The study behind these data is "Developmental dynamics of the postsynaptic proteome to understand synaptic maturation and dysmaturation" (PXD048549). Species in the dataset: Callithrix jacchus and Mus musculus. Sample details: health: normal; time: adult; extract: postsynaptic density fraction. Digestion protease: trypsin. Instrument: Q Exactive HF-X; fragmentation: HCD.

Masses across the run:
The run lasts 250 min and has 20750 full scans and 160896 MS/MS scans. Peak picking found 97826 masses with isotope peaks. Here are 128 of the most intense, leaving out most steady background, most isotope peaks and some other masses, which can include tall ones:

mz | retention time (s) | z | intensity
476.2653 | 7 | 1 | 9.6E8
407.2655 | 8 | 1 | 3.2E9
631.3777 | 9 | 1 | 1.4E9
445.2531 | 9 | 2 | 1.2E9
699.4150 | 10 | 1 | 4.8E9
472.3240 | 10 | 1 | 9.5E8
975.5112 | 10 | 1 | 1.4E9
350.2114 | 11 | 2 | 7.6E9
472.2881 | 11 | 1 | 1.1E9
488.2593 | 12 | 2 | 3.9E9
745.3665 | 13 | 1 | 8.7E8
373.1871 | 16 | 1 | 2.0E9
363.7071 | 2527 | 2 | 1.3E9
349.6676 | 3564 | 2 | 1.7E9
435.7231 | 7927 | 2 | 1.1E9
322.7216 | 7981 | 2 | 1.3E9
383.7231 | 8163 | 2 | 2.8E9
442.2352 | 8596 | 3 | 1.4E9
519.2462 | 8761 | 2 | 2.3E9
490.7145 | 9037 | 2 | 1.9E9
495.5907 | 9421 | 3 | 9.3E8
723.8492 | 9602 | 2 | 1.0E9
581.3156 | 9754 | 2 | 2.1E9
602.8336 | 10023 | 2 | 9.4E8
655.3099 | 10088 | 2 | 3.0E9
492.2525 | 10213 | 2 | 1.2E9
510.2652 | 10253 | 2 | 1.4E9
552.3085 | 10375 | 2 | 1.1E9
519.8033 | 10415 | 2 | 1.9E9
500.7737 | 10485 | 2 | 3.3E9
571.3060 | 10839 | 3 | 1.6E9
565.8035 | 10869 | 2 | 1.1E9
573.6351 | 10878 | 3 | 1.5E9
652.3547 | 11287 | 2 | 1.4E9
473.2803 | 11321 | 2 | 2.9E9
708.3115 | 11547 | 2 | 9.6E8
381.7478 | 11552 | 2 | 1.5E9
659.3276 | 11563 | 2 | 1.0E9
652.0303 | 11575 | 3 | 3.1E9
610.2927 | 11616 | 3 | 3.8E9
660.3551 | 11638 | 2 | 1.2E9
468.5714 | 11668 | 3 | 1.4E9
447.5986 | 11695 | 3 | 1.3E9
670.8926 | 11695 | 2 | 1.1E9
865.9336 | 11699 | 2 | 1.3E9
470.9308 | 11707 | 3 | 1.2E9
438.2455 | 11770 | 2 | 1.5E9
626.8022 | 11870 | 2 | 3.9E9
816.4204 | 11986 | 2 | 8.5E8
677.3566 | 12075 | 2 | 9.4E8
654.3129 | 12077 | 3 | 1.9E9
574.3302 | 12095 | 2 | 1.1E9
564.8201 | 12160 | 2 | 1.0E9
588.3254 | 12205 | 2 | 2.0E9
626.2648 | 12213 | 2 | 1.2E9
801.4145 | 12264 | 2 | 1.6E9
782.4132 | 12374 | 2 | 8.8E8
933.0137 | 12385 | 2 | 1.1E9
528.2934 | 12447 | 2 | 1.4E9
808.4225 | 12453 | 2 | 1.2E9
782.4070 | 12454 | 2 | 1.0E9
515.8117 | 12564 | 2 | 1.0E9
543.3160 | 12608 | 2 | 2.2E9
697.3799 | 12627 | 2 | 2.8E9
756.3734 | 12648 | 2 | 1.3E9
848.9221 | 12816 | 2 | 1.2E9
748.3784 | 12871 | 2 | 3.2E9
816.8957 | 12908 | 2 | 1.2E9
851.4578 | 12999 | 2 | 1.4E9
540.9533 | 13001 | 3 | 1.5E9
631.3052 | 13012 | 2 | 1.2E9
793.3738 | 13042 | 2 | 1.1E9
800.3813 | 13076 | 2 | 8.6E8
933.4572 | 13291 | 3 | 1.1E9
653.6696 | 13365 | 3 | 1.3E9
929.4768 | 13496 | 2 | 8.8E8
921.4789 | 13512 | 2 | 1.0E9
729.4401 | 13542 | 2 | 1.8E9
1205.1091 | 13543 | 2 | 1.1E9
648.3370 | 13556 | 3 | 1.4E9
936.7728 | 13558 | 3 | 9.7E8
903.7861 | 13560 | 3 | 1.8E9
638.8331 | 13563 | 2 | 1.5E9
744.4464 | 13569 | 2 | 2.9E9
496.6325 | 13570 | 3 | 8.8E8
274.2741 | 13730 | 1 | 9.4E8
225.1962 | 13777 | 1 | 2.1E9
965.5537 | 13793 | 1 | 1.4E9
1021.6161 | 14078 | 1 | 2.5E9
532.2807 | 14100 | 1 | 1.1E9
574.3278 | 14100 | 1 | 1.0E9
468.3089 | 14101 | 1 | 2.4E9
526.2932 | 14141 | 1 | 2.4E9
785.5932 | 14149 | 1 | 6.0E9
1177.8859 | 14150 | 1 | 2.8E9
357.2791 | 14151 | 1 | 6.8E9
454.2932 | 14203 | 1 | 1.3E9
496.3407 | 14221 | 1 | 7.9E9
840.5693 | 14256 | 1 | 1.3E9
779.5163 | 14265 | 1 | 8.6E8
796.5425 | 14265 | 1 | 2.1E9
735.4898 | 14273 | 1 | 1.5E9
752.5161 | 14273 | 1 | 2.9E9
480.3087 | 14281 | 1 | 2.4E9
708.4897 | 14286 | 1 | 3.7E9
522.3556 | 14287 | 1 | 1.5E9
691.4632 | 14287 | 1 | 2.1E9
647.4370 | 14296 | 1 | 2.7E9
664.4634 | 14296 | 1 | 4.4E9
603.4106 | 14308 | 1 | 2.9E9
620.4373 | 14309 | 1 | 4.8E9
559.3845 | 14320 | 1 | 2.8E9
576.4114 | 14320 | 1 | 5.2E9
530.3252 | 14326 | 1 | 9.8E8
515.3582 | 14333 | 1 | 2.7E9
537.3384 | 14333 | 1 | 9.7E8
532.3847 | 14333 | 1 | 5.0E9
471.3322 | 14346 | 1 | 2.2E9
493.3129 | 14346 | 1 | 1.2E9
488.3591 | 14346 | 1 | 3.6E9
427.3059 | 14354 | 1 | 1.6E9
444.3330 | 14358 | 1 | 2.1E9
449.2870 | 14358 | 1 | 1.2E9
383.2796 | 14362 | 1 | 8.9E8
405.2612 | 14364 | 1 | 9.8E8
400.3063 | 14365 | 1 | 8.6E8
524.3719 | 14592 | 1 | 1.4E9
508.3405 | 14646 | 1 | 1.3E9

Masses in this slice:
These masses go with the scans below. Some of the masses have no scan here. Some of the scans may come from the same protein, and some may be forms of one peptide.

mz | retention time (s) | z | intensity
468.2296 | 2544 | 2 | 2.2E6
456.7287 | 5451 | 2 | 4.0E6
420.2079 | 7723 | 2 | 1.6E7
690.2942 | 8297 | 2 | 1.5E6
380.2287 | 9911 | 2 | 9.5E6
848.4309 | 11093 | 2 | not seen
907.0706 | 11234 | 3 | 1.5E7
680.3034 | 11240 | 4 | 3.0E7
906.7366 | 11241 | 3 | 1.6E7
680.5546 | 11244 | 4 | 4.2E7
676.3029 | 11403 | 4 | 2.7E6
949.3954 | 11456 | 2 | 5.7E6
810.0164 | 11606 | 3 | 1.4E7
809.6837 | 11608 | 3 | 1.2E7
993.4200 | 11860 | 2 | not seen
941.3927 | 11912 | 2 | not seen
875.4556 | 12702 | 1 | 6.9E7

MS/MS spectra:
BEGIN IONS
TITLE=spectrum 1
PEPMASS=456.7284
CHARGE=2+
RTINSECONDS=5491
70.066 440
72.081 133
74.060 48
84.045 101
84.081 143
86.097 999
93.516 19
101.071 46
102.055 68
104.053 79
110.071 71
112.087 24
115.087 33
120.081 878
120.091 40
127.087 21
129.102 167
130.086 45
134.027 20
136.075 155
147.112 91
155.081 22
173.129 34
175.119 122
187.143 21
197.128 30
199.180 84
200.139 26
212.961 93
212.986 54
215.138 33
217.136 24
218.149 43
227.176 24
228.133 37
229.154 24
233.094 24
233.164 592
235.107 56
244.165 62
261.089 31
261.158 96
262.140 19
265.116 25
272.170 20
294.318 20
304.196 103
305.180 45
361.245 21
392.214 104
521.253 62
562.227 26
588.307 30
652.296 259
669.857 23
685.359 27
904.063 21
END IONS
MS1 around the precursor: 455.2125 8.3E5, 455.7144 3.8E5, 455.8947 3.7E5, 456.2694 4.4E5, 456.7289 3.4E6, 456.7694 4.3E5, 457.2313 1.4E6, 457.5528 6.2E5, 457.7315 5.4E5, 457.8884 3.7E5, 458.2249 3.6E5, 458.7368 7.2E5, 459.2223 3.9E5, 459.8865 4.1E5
Fragment annotation:
84.045 → E-H2O immonium
84.081 → K-NH3 immonium
86.097 → L/I immonium
102.055 → E immonium
104.053 → M immonium
120.081 → F immonium
129.102 → y1-H2O
130.086 → y1-NH3
147.112 → y1
200.139 → y2-H2O
218.149 → y2
233.094 → ME-CO internal
233.164 → a2
261.089 → ME internal
261.158 → b2
305.180 → y3
392.214 → y4
521.253 → b4
652.296 → y6
Plausible peptides:
1) FIMESSAK (prob. 99%)

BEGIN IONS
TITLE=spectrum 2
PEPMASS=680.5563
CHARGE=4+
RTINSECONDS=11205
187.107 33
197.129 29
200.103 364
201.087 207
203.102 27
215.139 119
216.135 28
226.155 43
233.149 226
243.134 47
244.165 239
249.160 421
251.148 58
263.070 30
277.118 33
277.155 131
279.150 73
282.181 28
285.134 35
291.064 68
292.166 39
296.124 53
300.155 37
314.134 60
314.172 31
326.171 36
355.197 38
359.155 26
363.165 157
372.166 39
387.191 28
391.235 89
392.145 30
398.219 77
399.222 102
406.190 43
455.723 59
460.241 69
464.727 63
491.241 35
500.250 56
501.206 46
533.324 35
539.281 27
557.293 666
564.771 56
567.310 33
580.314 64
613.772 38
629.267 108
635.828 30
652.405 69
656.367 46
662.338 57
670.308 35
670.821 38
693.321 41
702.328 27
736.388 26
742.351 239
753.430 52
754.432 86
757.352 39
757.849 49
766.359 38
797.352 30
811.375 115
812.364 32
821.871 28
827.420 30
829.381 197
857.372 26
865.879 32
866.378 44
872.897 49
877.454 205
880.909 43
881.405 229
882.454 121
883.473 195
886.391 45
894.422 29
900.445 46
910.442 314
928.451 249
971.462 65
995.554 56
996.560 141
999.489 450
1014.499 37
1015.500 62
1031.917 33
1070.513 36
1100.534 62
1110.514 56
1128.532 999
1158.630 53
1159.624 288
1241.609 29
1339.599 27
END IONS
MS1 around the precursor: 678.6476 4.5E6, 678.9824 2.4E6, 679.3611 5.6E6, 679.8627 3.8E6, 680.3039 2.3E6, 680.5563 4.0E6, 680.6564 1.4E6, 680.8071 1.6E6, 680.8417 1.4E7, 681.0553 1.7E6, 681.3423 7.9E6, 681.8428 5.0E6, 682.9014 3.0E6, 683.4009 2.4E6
Fragment annotation:
187.107 → y3++
226.155 → y2-H2O
244.165 → y2
279.150 → y5++
292.166 → b2
355.197 → y3-H2O
460.241 → y4
539.281 → y5-H2O
557.293 → y5
613.772 → b10++
656.367 → y6
670.308 → b11++
693.321 → b6
827.420 → y8
857.372 → b14-NH3++
865.879 → b14++
866.378 → b14++ M+1
1031.917 → b17++
1339.599 → b11
Plausible peptides:
1) YKDSAQKEEM(ox)IFEDC(cm)GNVPSEPK isolated at M+1 (prob. 99%)

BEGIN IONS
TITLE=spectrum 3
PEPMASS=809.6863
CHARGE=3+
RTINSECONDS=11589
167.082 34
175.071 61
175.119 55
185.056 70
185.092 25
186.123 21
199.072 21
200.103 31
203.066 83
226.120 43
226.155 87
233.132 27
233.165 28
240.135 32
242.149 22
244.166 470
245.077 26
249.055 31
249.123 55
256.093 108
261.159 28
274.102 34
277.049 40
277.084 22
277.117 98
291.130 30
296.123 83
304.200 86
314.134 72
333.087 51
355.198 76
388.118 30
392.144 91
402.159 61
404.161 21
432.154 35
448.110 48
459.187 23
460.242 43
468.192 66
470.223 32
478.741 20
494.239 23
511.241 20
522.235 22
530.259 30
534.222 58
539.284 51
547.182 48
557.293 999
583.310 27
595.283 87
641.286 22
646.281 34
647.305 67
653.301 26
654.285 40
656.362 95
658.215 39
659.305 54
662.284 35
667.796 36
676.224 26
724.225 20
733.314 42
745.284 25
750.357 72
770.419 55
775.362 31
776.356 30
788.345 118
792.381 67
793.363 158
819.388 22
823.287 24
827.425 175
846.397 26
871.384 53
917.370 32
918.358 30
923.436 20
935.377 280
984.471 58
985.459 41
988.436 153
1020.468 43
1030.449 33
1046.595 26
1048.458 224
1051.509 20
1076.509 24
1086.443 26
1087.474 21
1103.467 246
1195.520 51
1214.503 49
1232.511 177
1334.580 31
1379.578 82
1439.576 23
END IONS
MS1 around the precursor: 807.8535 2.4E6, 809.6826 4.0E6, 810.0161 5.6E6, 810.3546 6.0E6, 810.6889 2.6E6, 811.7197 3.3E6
Fragment annotation:
167.082 → PS-H2O internal
175.071 → a2
185.056 → b2-H2O
185.092 → PS internal
200.103 → AQ internal
203.066 → b2
226.155 → y2-H2O
233.165 → IF-CO internal
244.166 → y2
245.077 → ED internal
249.055 → DC(cm)-CO internal
249.123 → FE-CO internal
256.093 → b3-H2O
261.159 → IF internal
274.102 → b3
277.049 → DC(cm) internal
277.084 → EM(ox) internal
277.117 → FE internal
296.123 → PSE-H2O internal
314.134 → PSE internal
333.087 → C(cm)GN internal
355.198 → y3-H2O
392.144 → FED internal
402.159 → b4
432.154 → C(cm)GNV internal
448.110 → DC(cm)GN internal
459.187 → b8-H2O++
460.242 → y4
468.192 → b8++
530.259 → b5
534.222 → KEEM(ox) internal
539.284 → y5-H2O
557.293 → y5
641.286 → b6-H2O
654.285 → b11-NH3++
656.362 → y6
659.305 → b6
788.345 → b7
827.425 → y8
871.384 → b8-CH4SO
917.370 → b8-H2O
918.358 → b8-NH3
935.377 → b8
988.436 → y9
1020.468 → a9
1030.449 → b9-H2O
1048.458 → b9
1086.443 → y10-NH3
1103.467 → y10
1195.520 → b10
1214.503 → y11-H2O
1232.511 → y11
1379.578 → y12
1439.576 → b12
Plausible peptides:
1) DSAQKEEM(ox)IFEDC(cm)GNVPSEPK (prob. 99%)

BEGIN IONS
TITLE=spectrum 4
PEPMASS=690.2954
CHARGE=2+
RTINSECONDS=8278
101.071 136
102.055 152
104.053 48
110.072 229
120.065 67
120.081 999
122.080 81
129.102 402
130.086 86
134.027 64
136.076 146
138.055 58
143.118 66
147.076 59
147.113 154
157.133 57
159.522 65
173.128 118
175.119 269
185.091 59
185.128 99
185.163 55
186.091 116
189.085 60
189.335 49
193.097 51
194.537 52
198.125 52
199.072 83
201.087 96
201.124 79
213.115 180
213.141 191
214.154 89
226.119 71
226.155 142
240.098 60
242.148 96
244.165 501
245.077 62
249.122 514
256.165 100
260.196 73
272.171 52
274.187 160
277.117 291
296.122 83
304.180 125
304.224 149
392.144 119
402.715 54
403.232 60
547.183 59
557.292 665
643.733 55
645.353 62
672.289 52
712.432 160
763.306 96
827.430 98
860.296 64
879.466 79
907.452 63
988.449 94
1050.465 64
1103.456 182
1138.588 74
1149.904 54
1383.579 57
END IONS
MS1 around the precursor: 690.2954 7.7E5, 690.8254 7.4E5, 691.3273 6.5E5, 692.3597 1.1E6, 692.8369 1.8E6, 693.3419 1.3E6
Relative to scan 3, the neutral mass is about 1047.46 Da lighter. The peaks in common include scan 3's y2, y5, y8, y9 and y10.
Fragment annotation:
102.055 → E immonium
120.081 → F immonium
129.102 → y1-H2O
130.086 → y1-NH3
147.113 → y1
185.091 → PS internal
226.155 → y2-H2O
244.165 → y2
245.077 → ED internal
249.122 → a2
277.117 → b2
392.144 → b3
557.292 → y5
827.430 → y8
988.449 → y9
1103.456 → y10
Plausible peptides:
1) FEDC(cm)GNVPSEPK (prob. 99%)

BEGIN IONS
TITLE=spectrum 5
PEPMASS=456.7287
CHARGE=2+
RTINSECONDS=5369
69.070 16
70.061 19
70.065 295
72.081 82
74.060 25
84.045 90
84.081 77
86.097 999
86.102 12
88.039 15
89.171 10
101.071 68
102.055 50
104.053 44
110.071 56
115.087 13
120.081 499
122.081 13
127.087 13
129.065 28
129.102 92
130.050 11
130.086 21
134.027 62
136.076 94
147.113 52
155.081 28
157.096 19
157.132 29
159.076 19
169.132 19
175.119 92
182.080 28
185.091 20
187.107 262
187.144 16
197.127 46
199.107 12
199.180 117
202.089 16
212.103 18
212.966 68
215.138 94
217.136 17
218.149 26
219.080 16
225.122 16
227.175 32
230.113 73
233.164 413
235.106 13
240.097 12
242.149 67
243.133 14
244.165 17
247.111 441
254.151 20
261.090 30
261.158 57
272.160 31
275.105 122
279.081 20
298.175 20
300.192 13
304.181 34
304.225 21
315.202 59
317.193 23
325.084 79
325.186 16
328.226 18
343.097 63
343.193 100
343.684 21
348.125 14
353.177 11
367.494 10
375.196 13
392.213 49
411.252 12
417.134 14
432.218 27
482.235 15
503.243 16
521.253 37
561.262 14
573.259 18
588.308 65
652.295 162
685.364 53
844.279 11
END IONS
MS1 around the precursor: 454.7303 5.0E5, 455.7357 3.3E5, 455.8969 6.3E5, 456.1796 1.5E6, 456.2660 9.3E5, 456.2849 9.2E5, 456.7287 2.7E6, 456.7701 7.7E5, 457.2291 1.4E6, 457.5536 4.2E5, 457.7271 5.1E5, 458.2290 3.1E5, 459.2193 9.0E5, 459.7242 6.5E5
The same precursor as scan 1, but 2 min earlier. The peaks in common include that scan's b2, y1, y2, y4 and y6.
Fragment annotation:
84.045 → E-H2O immonium
84.081 → K-NH3 immonium
86.097 → L/I immonium
102.055 → E immonium
104.053 → M immonium
120.081 → F immonium
129.102 → y1-H2O
130.086 → y1-NH3
147.113 → y1
218.149 → y2
233.164 → a2
261.158 → b2
392.213 → y4
503.243 → y5-H2O
652.295 → y6
Plausible peptides:
1) FIMESSAK (prob. 95%)

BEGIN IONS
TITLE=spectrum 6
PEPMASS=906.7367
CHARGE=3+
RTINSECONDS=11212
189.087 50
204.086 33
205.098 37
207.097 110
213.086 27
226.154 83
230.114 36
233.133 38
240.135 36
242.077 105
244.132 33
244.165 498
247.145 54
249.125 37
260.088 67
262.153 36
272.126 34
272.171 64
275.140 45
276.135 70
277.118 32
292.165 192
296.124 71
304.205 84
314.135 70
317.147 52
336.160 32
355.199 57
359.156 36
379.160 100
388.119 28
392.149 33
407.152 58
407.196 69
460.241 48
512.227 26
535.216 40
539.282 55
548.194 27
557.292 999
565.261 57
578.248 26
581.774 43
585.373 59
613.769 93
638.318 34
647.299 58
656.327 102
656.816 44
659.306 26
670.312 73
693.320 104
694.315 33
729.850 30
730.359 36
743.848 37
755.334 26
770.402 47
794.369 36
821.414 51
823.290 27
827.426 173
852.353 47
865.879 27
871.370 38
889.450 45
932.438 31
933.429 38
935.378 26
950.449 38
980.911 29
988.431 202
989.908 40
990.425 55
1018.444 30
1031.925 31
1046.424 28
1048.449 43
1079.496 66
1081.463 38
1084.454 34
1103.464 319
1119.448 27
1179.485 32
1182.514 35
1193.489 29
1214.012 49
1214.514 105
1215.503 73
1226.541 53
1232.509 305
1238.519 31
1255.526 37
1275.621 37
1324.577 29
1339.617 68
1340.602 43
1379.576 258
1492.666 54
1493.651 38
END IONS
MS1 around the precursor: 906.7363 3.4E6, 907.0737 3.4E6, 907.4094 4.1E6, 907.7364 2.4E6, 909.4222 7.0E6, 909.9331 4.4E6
Against scan 3, the neutral mass is about 291.15 Da heavier. Recurring here: that scan's y2, y4, y5, y8, y9, y10, y11 and y12. Shifted by that mass: scan 3's b3 to 565.261 (b5 here), b4 to 693.320 (b6 here), b5 to 821.414 (b7 here), b6 to 950.449 (b8 here), b7 to 1079.496 (b9 here).
Fragment annotation:
226.154 → y2-H2O
244.165 → y2
249.125 → FE-CO internal
275.140 → b2-NH3
277.118 → FE internal
292.165 → b2
296.124 → PSE-H2O internal
314.135 → PSE internal
355.199 → y3-H2O
407.196 → b3
460.241 → y4
539.282 → y5-H2O
557.292 → y5
565.261 → b5
613.769 → b10++
670.312 → b11++
693.320 → b6
743.848 → b12++
770.402 → y7
821.414 → b7
827.426 → y8
865.879 → b14++
932.438 → b8-H2O
933.429 → b8-NH3
950.449 → b8
988.431 → y9
1031.925 → b17++
1079.496 → b9
1081.463 → b18++
1103.464 → y10
1214.012 → y21++
1214.514 → y21++ M+1
1226.541 → b10
1232.509 → y11
1275.621 → b11-CH4SO
1339.617 → b11
1379.576 → y12
1492.666 → y13
Plausible peptides:
1) YKDSAQKEEM(ox)IFEDC(cm)GNVPSEPK (prob. 99%)

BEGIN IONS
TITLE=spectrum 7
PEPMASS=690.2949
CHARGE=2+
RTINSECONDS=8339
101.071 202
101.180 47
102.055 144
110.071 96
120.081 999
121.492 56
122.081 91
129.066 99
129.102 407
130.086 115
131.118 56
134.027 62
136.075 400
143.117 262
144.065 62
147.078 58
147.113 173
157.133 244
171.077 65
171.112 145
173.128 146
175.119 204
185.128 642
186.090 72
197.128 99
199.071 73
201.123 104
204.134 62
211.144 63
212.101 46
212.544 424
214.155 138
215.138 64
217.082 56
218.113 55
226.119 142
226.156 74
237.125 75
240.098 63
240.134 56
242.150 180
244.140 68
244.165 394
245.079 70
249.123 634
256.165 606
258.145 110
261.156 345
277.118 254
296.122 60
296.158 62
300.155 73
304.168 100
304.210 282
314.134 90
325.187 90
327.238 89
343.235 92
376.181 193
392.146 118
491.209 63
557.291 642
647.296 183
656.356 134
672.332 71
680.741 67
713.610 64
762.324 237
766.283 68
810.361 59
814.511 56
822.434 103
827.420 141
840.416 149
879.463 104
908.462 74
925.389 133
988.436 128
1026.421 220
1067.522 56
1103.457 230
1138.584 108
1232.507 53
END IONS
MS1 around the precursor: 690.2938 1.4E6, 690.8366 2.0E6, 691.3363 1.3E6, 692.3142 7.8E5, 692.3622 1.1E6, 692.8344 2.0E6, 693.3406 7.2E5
The same precursor as scan 4. Shared peaks include scan 4's b2, b3, y1, y2, y5, y8, y9 and y10.
Fragment annotation:
102.055 → E immonium
120.081 → F immonium
129.102 → y1-H2O
130.086 → y1-NH3
147.113 → y1
226.156 → y2-H2O
244.165 → y2
249.123 → a2
277.118 → b2
296.122 → PSE-H2O internal
314.134 → PSE internal
392.146 → b3
557.291 → y5
656.356 → y6
827.420 → y8
988.436 → y9
1103.457 → y10
1232.507 → y11
Plausible peptides:
1) FEDC(cm)GNVPSEPK (prob. 99%)

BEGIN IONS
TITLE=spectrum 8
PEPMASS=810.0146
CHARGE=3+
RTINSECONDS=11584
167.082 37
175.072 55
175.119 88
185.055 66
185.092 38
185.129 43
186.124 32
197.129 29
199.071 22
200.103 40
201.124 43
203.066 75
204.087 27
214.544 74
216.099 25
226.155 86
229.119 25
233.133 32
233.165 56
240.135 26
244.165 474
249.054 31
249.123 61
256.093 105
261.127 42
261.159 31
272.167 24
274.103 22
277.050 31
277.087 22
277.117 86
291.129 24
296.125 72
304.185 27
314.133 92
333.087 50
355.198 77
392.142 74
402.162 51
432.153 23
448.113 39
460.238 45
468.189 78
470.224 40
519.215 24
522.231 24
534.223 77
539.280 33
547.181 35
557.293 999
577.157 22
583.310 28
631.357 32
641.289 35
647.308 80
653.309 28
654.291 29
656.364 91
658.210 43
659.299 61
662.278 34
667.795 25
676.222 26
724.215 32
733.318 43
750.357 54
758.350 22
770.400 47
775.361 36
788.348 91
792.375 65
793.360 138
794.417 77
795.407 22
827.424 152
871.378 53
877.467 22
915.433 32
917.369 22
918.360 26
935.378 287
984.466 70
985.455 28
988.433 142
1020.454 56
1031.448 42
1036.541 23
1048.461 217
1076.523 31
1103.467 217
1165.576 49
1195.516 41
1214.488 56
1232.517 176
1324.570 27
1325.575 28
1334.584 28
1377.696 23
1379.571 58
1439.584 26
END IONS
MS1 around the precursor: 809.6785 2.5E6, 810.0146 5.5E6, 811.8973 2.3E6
Fragment annotation:
167.082 → PS-H2O internal
175.072 → a2
185.055 → b2-H2O
185.092 → PS internal
197.129 → VP internal
200.103 → AQ internal
203.066 → b2
226.155 → y2-H2O
233.133 → M(ox)I-CO internal
233.165 → IF-CO internal
244.165 → y2
249.054 → DC(cm)-CO internal
249.123 → FE-CO internal
256.093 → b3-H2O
261.127 → M(ox)I internal
261.159 → IF internal
274.103 → b3
277.050 → DC(cm) internal
277.087 → EM(ox) internal
277.117 → FE internal
296.125 → PSE-H2O internal
314.133 → PSE internal
333.087 → C(cm)GN internal
355.198 → y3-H2O
392.142 → FED internal
402.162 → b4
432.153 → C(cm)GNV internal
448.113 → DC(cm)GN internal
460.238 → y4
468.189 → b8++
519.215 → EEM(ox)I internal
534.223 → KEEM(ox) internal
539.280 → y5-H2O
557.293 → y5
641.289 → b6-H2O
656.364 → y6
659.299 → b6
770.400 → y7
788.348 → b7
827.424 → y8
871.378 → b8-CH4SO
917.369 → b8-H2O
918.360 → b8-NH3
935.378 → b8
984.466 → b9-CH4SO
988.433 → y9
1048.461 → b9
1103.467 → y10
1214.488 → y11-H2O
1232.517 → y11
1324.570 → b11
1325.575 → b11 M+1
1379.571 → y12
1439.584 → b12
Plausible peptides:
1) DSAQKEEM(ox)IFEDC(cm)GNVPSEPK isolated at M+1 (prob. 99%)

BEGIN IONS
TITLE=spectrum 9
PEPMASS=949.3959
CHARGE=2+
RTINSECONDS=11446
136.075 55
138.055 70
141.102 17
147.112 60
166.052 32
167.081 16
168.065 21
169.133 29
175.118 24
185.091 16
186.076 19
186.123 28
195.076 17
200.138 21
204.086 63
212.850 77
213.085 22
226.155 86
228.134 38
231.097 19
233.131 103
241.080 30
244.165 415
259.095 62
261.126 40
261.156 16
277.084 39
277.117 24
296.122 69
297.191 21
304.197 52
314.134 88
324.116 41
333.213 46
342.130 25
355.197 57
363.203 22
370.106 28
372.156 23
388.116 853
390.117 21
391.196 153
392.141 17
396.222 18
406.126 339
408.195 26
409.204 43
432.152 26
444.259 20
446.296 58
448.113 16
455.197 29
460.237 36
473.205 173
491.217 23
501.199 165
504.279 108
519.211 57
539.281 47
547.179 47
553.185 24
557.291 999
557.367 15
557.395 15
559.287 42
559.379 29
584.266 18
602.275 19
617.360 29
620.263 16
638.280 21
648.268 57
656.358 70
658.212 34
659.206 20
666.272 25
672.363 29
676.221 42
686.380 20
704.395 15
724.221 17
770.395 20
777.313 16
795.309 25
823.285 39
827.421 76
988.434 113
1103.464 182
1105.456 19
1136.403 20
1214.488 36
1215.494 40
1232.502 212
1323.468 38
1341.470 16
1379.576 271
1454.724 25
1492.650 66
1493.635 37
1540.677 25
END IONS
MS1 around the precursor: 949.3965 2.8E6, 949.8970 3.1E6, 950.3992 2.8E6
Compared with scan 3, the neutral mass is about 529.26 Da lighter. Shared peaks include that scan's y4, y5, y6, y8, y9, y10, y11 and y12. Shifted by that mass: scan 3's b8 to 406.126 (b3 here), b9 to 519.211 (b4 here), b10 to 666.272 (b5 here).
Fragment annotation:
147.112 → y1
167.081 → PS-H2O internal
185.091 → PS internal
226.155 → y2-H2O
231.097 → a2
233.131 → M(ox)I-CO internal
241.080 → b2-H2O
244.165 → y2
259.095 → b2
261.126 → M(ox)I internal
261.156 → IF internal
277.084 → EM(ox) internal
277.117 → FE internal
296.122 → PSE-H2O internal
314.134 → PSE internal
342.130 → b3-CH4SO
355.197 → y3-H2O
388.116 → b3-H2O
392.141 → FED internal
406.126 → b3
408.195 → M(ox)IF internal
432.152 → C(cm)GNV internal
448.113 → DC(cm)GN internal
460.237 → y4
491.217 → a4
501.199 → b4-H2O
519.211 → b4
539.281 → y5-H2O
557.291 → y5
602.275 → b5-CH4SO
638.280 → a5
648.268 → b5-H2O
656.358 → y6
666.272 → b5
770.395 → y7
777.313 → b6-H2O
795.309 → b6
827.421 → y8
988.434 → y9
1103.464 → y10
1214.488 → y11-H2O
1215.494 → y11-H2O M+1
1232.502 → y11
1323.468 → b11-H2O
1379.576 → y12
1492.650 → y13
Plausible peptides:
1) EEM(ox)IFEDC(cm)GNVPSEPK (prob. 99%)

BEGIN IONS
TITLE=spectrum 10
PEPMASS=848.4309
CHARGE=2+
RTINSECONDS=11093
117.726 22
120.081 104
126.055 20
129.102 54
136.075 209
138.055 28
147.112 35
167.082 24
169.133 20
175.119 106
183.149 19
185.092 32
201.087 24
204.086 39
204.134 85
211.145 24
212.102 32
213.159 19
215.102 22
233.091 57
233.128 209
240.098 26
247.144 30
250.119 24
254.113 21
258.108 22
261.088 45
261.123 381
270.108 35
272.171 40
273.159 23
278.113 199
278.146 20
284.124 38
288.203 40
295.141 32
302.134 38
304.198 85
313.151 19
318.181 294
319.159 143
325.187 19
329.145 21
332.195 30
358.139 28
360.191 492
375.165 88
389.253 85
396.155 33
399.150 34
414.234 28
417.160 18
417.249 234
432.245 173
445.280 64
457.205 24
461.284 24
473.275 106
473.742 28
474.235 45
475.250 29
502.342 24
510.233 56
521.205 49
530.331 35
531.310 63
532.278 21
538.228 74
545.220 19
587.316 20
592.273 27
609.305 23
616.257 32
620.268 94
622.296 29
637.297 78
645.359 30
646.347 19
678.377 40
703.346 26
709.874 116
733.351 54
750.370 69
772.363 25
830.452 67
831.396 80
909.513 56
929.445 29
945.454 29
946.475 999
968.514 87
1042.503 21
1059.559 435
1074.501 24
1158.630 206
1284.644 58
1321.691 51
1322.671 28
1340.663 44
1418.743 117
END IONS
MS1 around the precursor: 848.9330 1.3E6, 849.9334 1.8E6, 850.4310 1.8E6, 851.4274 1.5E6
Fragment annotation:
136.075 → Y immonium
175.119 → y1
183.149 → LP-CO internal
211.145 → LP internal
212.102 → NP internal
213.159 → VL internal
233.128 → PY-CO internal
250.119 → a2
261.088 → b2-NH3
261.123 → PY internal
278.113 → b2
325.187 → PVQ internal
358.139 → b3-NH3
360.191 → PYV internal
375.165 → b3
461.284 → y4
473.275 → PYVL internal
473.742 → y8++
474.235 → NPYV internal
510.233 → a4
521.205 → b4-NH3
538.228 → b4
609.305 → a5
620.268 → b5-NH3
622.296 → y5
637.297 → b5
709.874 → y12++
733.351 → b6-NH3
929.445 → y8-NH3
946.475 → y8
1059.559 → y9
1158.630 → y10
1321.691 → y11
1418.743 → y12
Plausible peptides:
1) YNPYVLPVQC(cm)TGKR (prob. 99%)

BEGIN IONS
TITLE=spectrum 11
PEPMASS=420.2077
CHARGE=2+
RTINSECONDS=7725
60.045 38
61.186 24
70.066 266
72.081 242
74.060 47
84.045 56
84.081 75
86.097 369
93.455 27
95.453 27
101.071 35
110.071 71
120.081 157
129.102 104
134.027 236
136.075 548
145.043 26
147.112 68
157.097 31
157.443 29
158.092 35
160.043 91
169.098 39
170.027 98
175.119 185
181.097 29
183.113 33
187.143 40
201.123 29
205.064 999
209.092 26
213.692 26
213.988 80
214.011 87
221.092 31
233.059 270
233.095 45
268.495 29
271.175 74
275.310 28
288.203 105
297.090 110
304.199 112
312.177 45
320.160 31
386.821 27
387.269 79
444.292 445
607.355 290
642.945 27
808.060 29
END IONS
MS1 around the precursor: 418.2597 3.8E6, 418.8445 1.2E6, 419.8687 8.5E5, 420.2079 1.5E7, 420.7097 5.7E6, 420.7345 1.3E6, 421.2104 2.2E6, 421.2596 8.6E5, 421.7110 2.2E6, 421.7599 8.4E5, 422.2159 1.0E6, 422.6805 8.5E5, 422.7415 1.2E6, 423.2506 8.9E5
Fragment annotation:
72.081 → V immonium
86.097 → L/I immonium
129.102 → GV-CO internal
136.075 → Y immonium
157.097 → GV internal
158.092 → y1-NH3
175.119 → y1
205.064 → a2
221.092 → YG internal
233.059 → b2
271.175 → y2-NH3
288.203 → y2
320.160 → YGV internal
387.269 → y3
444.292 → y4
607.355 → y5
Plausible peptides:
1) AC(cm)YGVLR (prob. 99%)

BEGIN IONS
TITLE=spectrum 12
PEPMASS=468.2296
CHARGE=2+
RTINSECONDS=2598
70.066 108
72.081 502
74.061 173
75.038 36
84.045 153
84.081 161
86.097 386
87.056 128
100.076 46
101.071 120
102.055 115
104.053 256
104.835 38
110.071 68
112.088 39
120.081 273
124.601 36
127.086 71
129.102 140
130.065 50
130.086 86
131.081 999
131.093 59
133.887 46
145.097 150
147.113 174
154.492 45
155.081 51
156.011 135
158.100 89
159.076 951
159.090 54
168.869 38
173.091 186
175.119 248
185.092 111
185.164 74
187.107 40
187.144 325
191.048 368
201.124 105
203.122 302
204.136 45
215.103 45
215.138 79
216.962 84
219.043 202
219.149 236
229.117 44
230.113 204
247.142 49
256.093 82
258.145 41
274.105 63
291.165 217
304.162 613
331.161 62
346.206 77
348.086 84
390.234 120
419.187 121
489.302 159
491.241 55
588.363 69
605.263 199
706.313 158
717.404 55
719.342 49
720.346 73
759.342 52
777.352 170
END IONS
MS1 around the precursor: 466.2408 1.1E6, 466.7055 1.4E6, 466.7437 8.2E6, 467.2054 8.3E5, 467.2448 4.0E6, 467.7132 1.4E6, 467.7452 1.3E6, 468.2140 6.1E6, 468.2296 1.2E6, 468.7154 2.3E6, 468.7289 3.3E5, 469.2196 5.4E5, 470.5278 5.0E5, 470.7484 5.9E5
Fragment annotation:
72.081 → V immonium
84.045 → E-H2O immonium
84.081 → K-NH3 immonium
102.055 → E immonium
129.102 → y1-H2O
130.086 → y1-NH3
147.113 → y1
187.107 → y2-NH3
191.048 → a2
204.136 → y2
219.043 → b2
291.165 → y3
348.086 → b3
390.234 → y4
489.302 → y5
588.363 → y6
717.404 → y7
Plausible peptides:
1) GC(cm)EVVVSGK (prob. 99%)
Likely also present: SAATWDER (2+, m/z 468.21): b2 159.076, y1 175.119, b3 230.113, y2 304.162, b4 331.161, y3 419.187, y4 605.263, y5 706.313, y6 777.352

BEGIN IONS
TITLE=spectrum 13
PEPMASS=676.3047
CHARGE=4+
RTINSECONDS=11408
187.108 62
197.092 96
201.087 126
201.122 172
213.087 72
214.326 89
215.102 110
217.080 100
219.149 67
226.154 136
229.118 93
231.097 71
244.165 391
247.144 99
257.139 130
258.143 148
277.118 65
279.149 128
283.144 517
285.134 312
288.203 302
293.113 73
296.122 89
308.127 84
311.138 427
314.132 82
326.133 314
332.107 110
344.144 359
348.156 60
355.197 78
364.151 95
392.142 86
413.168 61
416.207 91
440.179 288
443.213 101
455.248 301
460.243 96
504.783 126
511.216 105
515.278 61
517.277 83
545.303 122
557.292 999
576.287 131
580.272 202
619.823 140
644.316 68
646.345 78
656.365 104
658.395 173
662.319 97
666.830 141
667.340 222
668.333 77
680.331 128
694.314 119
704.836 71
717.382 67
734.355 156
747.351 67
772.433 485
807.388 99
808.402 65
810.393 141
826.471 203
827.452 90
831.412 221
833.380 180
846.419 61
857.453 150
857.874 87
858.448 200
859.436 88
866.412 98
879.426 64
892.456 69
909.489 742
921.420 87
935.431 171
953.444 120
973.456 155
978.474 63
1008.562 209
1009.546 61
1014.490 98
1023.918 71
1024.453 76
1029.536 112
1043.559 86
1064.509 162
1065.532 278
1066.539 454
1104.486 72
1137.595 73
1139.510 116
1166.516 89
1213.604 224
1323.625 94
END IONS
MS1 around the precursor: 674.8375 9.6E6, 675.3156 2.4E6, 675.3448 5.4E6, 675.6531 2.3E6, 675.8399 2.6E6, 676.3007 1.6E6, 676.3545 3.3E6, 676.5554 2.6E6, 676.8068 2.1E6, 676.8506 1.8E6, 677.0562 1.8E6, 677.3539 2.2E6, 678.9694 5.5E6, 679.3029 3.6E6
Against scan 6, this peptide measures about 16.00 Da lighter. The peaks in common include that scan's y2, y4 and y5. Shifted by that mass, divided by the ion's charge: scan 6's b11 to 1323.625, b11++ to 662.319, b14++ to 857.874, b17++ to 1023.918.
Fragment annotation:
187.108 → y3++
226.154 → y2-H2O
244.165 → y2
279.149 → y5++
355.197 → y3-H2O
443.213 → y4-NH3
460.243 → y4
557.292 → y5
656.365 → y6
662.319 → b11++
810.393 → y8-NH3
857.874 → b14++
1023.918 → b17++
1139.510 → y20-H2O++
1323.625 → b11
Plausible peptides:
1) YKDSAQKEEMIFEDC(cm)GNVPSEPK (prob. 90%)

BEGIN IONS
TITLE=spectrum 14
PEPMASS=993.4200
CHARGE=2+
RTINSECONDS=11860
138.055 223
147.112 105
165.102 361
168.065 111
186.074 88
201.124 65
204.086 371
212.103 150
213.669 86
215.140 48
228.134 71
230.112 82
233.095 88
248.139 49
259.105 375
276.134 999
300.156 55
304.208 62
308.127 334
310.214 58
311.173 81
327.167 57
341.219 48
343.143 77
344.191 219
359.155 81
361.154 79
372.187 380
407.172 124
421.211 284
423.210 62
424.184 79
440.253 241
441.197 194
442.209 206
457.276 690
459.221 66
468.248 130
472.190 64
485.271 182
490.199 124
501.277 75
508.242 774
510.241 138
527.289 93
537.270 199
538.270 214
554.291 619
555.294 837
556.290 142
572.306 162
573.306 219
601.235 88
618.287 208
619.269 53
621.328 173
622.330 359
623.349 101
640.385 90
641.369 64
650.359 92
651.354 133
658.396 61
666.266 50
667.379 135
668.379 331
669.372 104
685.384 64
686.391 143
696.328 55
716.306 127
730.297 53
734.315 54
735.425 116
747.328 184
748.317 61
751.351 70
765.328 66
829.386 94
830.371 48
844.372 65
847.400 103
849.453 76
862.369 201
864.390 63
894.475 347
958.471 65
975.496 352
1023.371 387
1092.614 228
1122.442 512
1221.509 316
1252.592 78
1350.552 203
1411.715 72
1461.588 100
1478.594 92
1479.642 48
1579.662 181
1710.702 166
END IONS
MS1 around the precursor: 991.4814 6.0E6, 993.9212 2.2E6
Fragment annotation:
147.112 → y1
248.139 → a2
259.105 → b2-NH3
276.134 → b2
311.173 → PNV internal
343.143 → QMT-H2O internal
359.155 → TQE internal
361.154 → QMT internal
407.172 → b3
440.253 → y4-NH3
457.276 → y4
490.199 → MTQE internal
618.287 → y5
730.297 → y6-NH3
747.328 → y6
765.328 → b6
862.369 → y7
864.390 → b7
1023.371 → y8
1122.442 → y9
1221.509 → y10
1350.552 → y11
1461.588 → y12-NH3
1478.594 → y12
1579.662 → y13
1710.702 → y14
Plausible peptides:
1) FQMTQEVVC(cm)DEC(cm)PNVK (prob. 99%)

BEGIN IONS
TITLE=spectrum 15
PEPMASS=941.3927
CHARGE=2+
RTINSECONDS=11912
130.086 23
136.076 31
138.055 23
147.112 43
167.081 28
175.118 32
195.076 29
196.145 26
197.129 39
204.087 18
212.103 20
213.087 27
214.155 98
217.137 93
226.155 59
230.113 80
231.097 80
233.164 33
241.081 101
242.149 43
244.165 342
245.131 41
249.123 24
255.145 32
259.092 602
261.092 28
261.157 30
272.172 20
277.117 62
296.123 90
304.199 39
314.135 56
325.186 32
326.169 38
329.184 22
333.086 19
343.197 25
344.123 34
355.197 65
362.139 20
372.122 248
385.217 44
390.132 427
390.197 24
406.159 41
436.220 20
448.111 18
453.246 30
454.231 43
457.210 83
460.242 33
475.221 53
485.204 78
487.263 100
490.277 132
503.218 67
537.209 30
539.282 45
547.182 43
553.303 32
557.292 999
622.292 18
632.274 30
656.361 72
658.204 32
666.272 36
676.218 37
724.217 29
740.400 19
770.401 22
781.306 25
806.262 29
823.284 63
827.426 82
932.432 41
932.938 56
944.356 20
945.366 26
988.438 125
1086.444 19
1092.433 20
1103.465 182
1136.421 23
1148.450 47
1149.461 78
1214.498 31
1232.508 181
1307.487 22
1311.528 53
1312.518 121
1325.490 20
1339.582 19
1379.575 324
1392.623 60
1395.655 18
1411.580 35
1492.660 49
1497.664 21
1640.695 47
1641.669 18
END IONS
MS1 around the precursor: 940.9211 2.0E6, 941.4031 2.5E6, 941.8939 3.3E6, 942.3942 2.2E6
Relative to scan 9, the neutral mass is about 16.01 Da lighter. Shared peaks include that scan's y6, y7, y8, y9, y10, y11, y12 and y13.
Fragment annotation:
130.086 → y1-NH3
147.112 → y1
197.129 → VP internal
217.137 → MI-CO internal
226.155 → y2-H2O
231.097 → a2
233.164 → IF-CO internal
241.081 → b2-H2O
244.165 → y2
245.131 → MI internal
249.123 → FE-CO internal
259.092 → b2
261.092 → EM internal
261.157 → IF internal
277.117 → FE internal
296.123 → PSE-H2O internal
314.135 → PSE internal
333.086 → C(cm)GN internal
355.197 → y3-H2O
362.139 → a3
372.122 → b3-H2O
390.132 → b3
448.111 → DC(cm)GN internal
460.242 → y4
475.221 → a4
485.204 → b4-H2O
503.218 → b4
539.282 → y5-H2O
557.292 → y5
632.274 → b5-H2O
656.361 → y6
770.401 → y7
827.426 → y8
988.438 → y9
1086.444 → y10-NH3
1103.465 → y10
1214.498 → y11-H2O
1232.508 → y11
1307.487 → b11-H2O
1325.490 → b11
1379.575 → y12
1492.660 → y13
Plausible peptides:
1) EEMIFEDC(cm)GNVPSEPK (prob. 90%)

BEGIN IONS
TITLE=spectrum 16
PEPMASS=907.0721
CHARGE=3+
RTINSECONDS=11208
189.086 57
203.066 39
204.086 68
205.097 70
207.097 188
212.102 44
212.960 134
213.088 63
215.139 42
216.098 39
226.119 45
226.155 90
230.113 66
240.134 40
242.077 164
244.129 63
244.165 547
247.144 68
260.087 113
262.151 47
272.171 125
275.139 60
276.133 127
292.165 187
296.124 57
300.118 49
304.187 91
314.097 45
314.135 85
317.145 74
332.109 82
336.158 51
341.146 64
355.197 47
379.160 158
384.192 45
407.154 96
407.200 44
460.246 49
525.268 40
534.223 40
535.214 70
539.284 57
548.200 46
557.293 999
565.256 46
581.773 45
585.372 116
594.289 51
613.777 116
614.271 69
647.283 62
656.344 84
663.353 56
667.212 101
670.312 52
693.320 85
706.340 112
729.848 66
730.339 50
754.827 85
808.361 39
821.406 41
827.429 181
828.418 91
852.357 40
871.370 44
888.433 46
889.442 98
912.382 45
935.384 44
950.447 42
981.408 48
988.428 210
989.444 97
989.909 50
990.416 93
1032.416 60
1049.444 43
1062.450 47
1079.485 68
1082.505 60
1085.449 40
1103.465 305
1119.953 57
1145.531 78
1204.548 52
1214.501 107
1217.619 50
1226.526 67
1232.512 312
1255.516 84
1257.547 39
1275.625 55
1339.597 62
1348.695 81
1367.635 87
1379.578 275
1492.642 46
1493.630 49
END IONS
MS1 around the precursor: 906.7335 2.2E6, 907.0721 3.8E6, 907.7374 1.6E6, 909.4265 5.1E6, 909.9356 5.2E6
Fragment annotation:
203.066 → DS internal
226.155 → y2-H2O
244.129 → KD internal
244.165 → y2
275.139 → b2-NH3
292.165 → b2
296.124 → PSE-H2O internal
314.135 → PSE internal
355.197 → y3-H2O
407.200 → b3
460.246 → y4
534.223 → KEEM(ox) internal
539.284 → y5-H2O
557.293 → y5
565.256 → b5
613.777 → b10++
670.312 → b11++
693.320 → b6
808.361 → b13++
821.406 → b7
827.429 → y8
950.447 → b8
988.428 → y9
1079.485 → b9
1085.449 → y10-H2O
1103.465 → y10
1214.501 → y11-H2O
1226.526 → b10
1232.512 → y11
1275.625 → b11-CH4SO
1339.597 → b11
1379.578 → y12
1492.642 → y13
Plausible peptides:
1) YKDSAQKEEM(ox)IFEDC(cm)GNVPSEPK isolated at M+1 (prob. 99%)

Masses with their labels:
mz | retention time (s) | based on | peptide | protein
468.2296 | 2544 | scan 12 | GC(cm)EVVVSGK | RPS3
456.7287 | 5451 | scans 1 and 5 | FIMESSAK | RPS3
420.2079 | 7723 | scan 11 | AC(cm)YGVLR | RPS3
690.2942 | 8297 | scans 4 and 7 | FEDC(cm)GNVPSEPK | ATP1B1
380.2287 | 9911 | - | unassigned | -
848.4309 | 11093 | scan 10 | YNPYVLPVQC(cm)TGKR | ATP1B1
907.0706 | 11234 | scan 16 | YKDSAQKEEM(ox)IFEDC(cm)GNVPSEPK isolated at M+1 | ATP1B1
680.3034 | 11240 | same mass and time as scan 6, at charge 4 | YKDSAQKEEM(ox)IFEDC(cm)GNVPSEPK | ATP1B1
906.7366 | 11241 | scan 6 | YKDSAQKEEM(ox)IFEDC(cm)GNVPSEPK | ATP1B1
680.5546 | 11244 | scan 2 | YKDSAQKEEM(ox)IFEDC(cm)GNVPSEPK isolated at M+1 | ATP1B1
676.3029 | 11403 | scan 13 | YKDSAQKEEMIFEDC(cm)GNVPSEPK | ATP1B1
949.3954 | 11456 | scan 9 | EEM(ox)IFEDC(cm)GNVPSEPK | ATP1B1
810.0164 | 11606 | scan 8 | DSAQKEEM(ox)IFEDC(cm)GNVPSEPK isolated at M+1 | ATP1B1
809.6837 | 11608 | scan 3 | DSAQKEEM(ox)IFEDC(cm)GNVPSEPK | ATP1B1
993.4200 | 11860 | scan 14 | FQMTQEVVC(cm)DEC(cm)PNVK | Dnajb11
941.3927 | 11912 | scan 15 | EEMIFEDC(cm)GNVPSEPK | ATP1B1
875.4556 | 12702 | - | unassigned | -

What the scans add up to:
- Scans 1, 5, 11 and 12: 3 peptides of Small ribosomal subunit protein uS3 (RPS3, F6V436). These scans cover residues 157-180 of its 282 residues.
- Scans 2, 3, 4, 6, 7, 8, 9, 10, 13, 15 and 16: 5 peptides of Sodium/potassium-transporting ATPase subunit beta (ATP1B1, A0A5F4W9X4). These scans cover residues 112-134 and 204-217 of its 305 residues.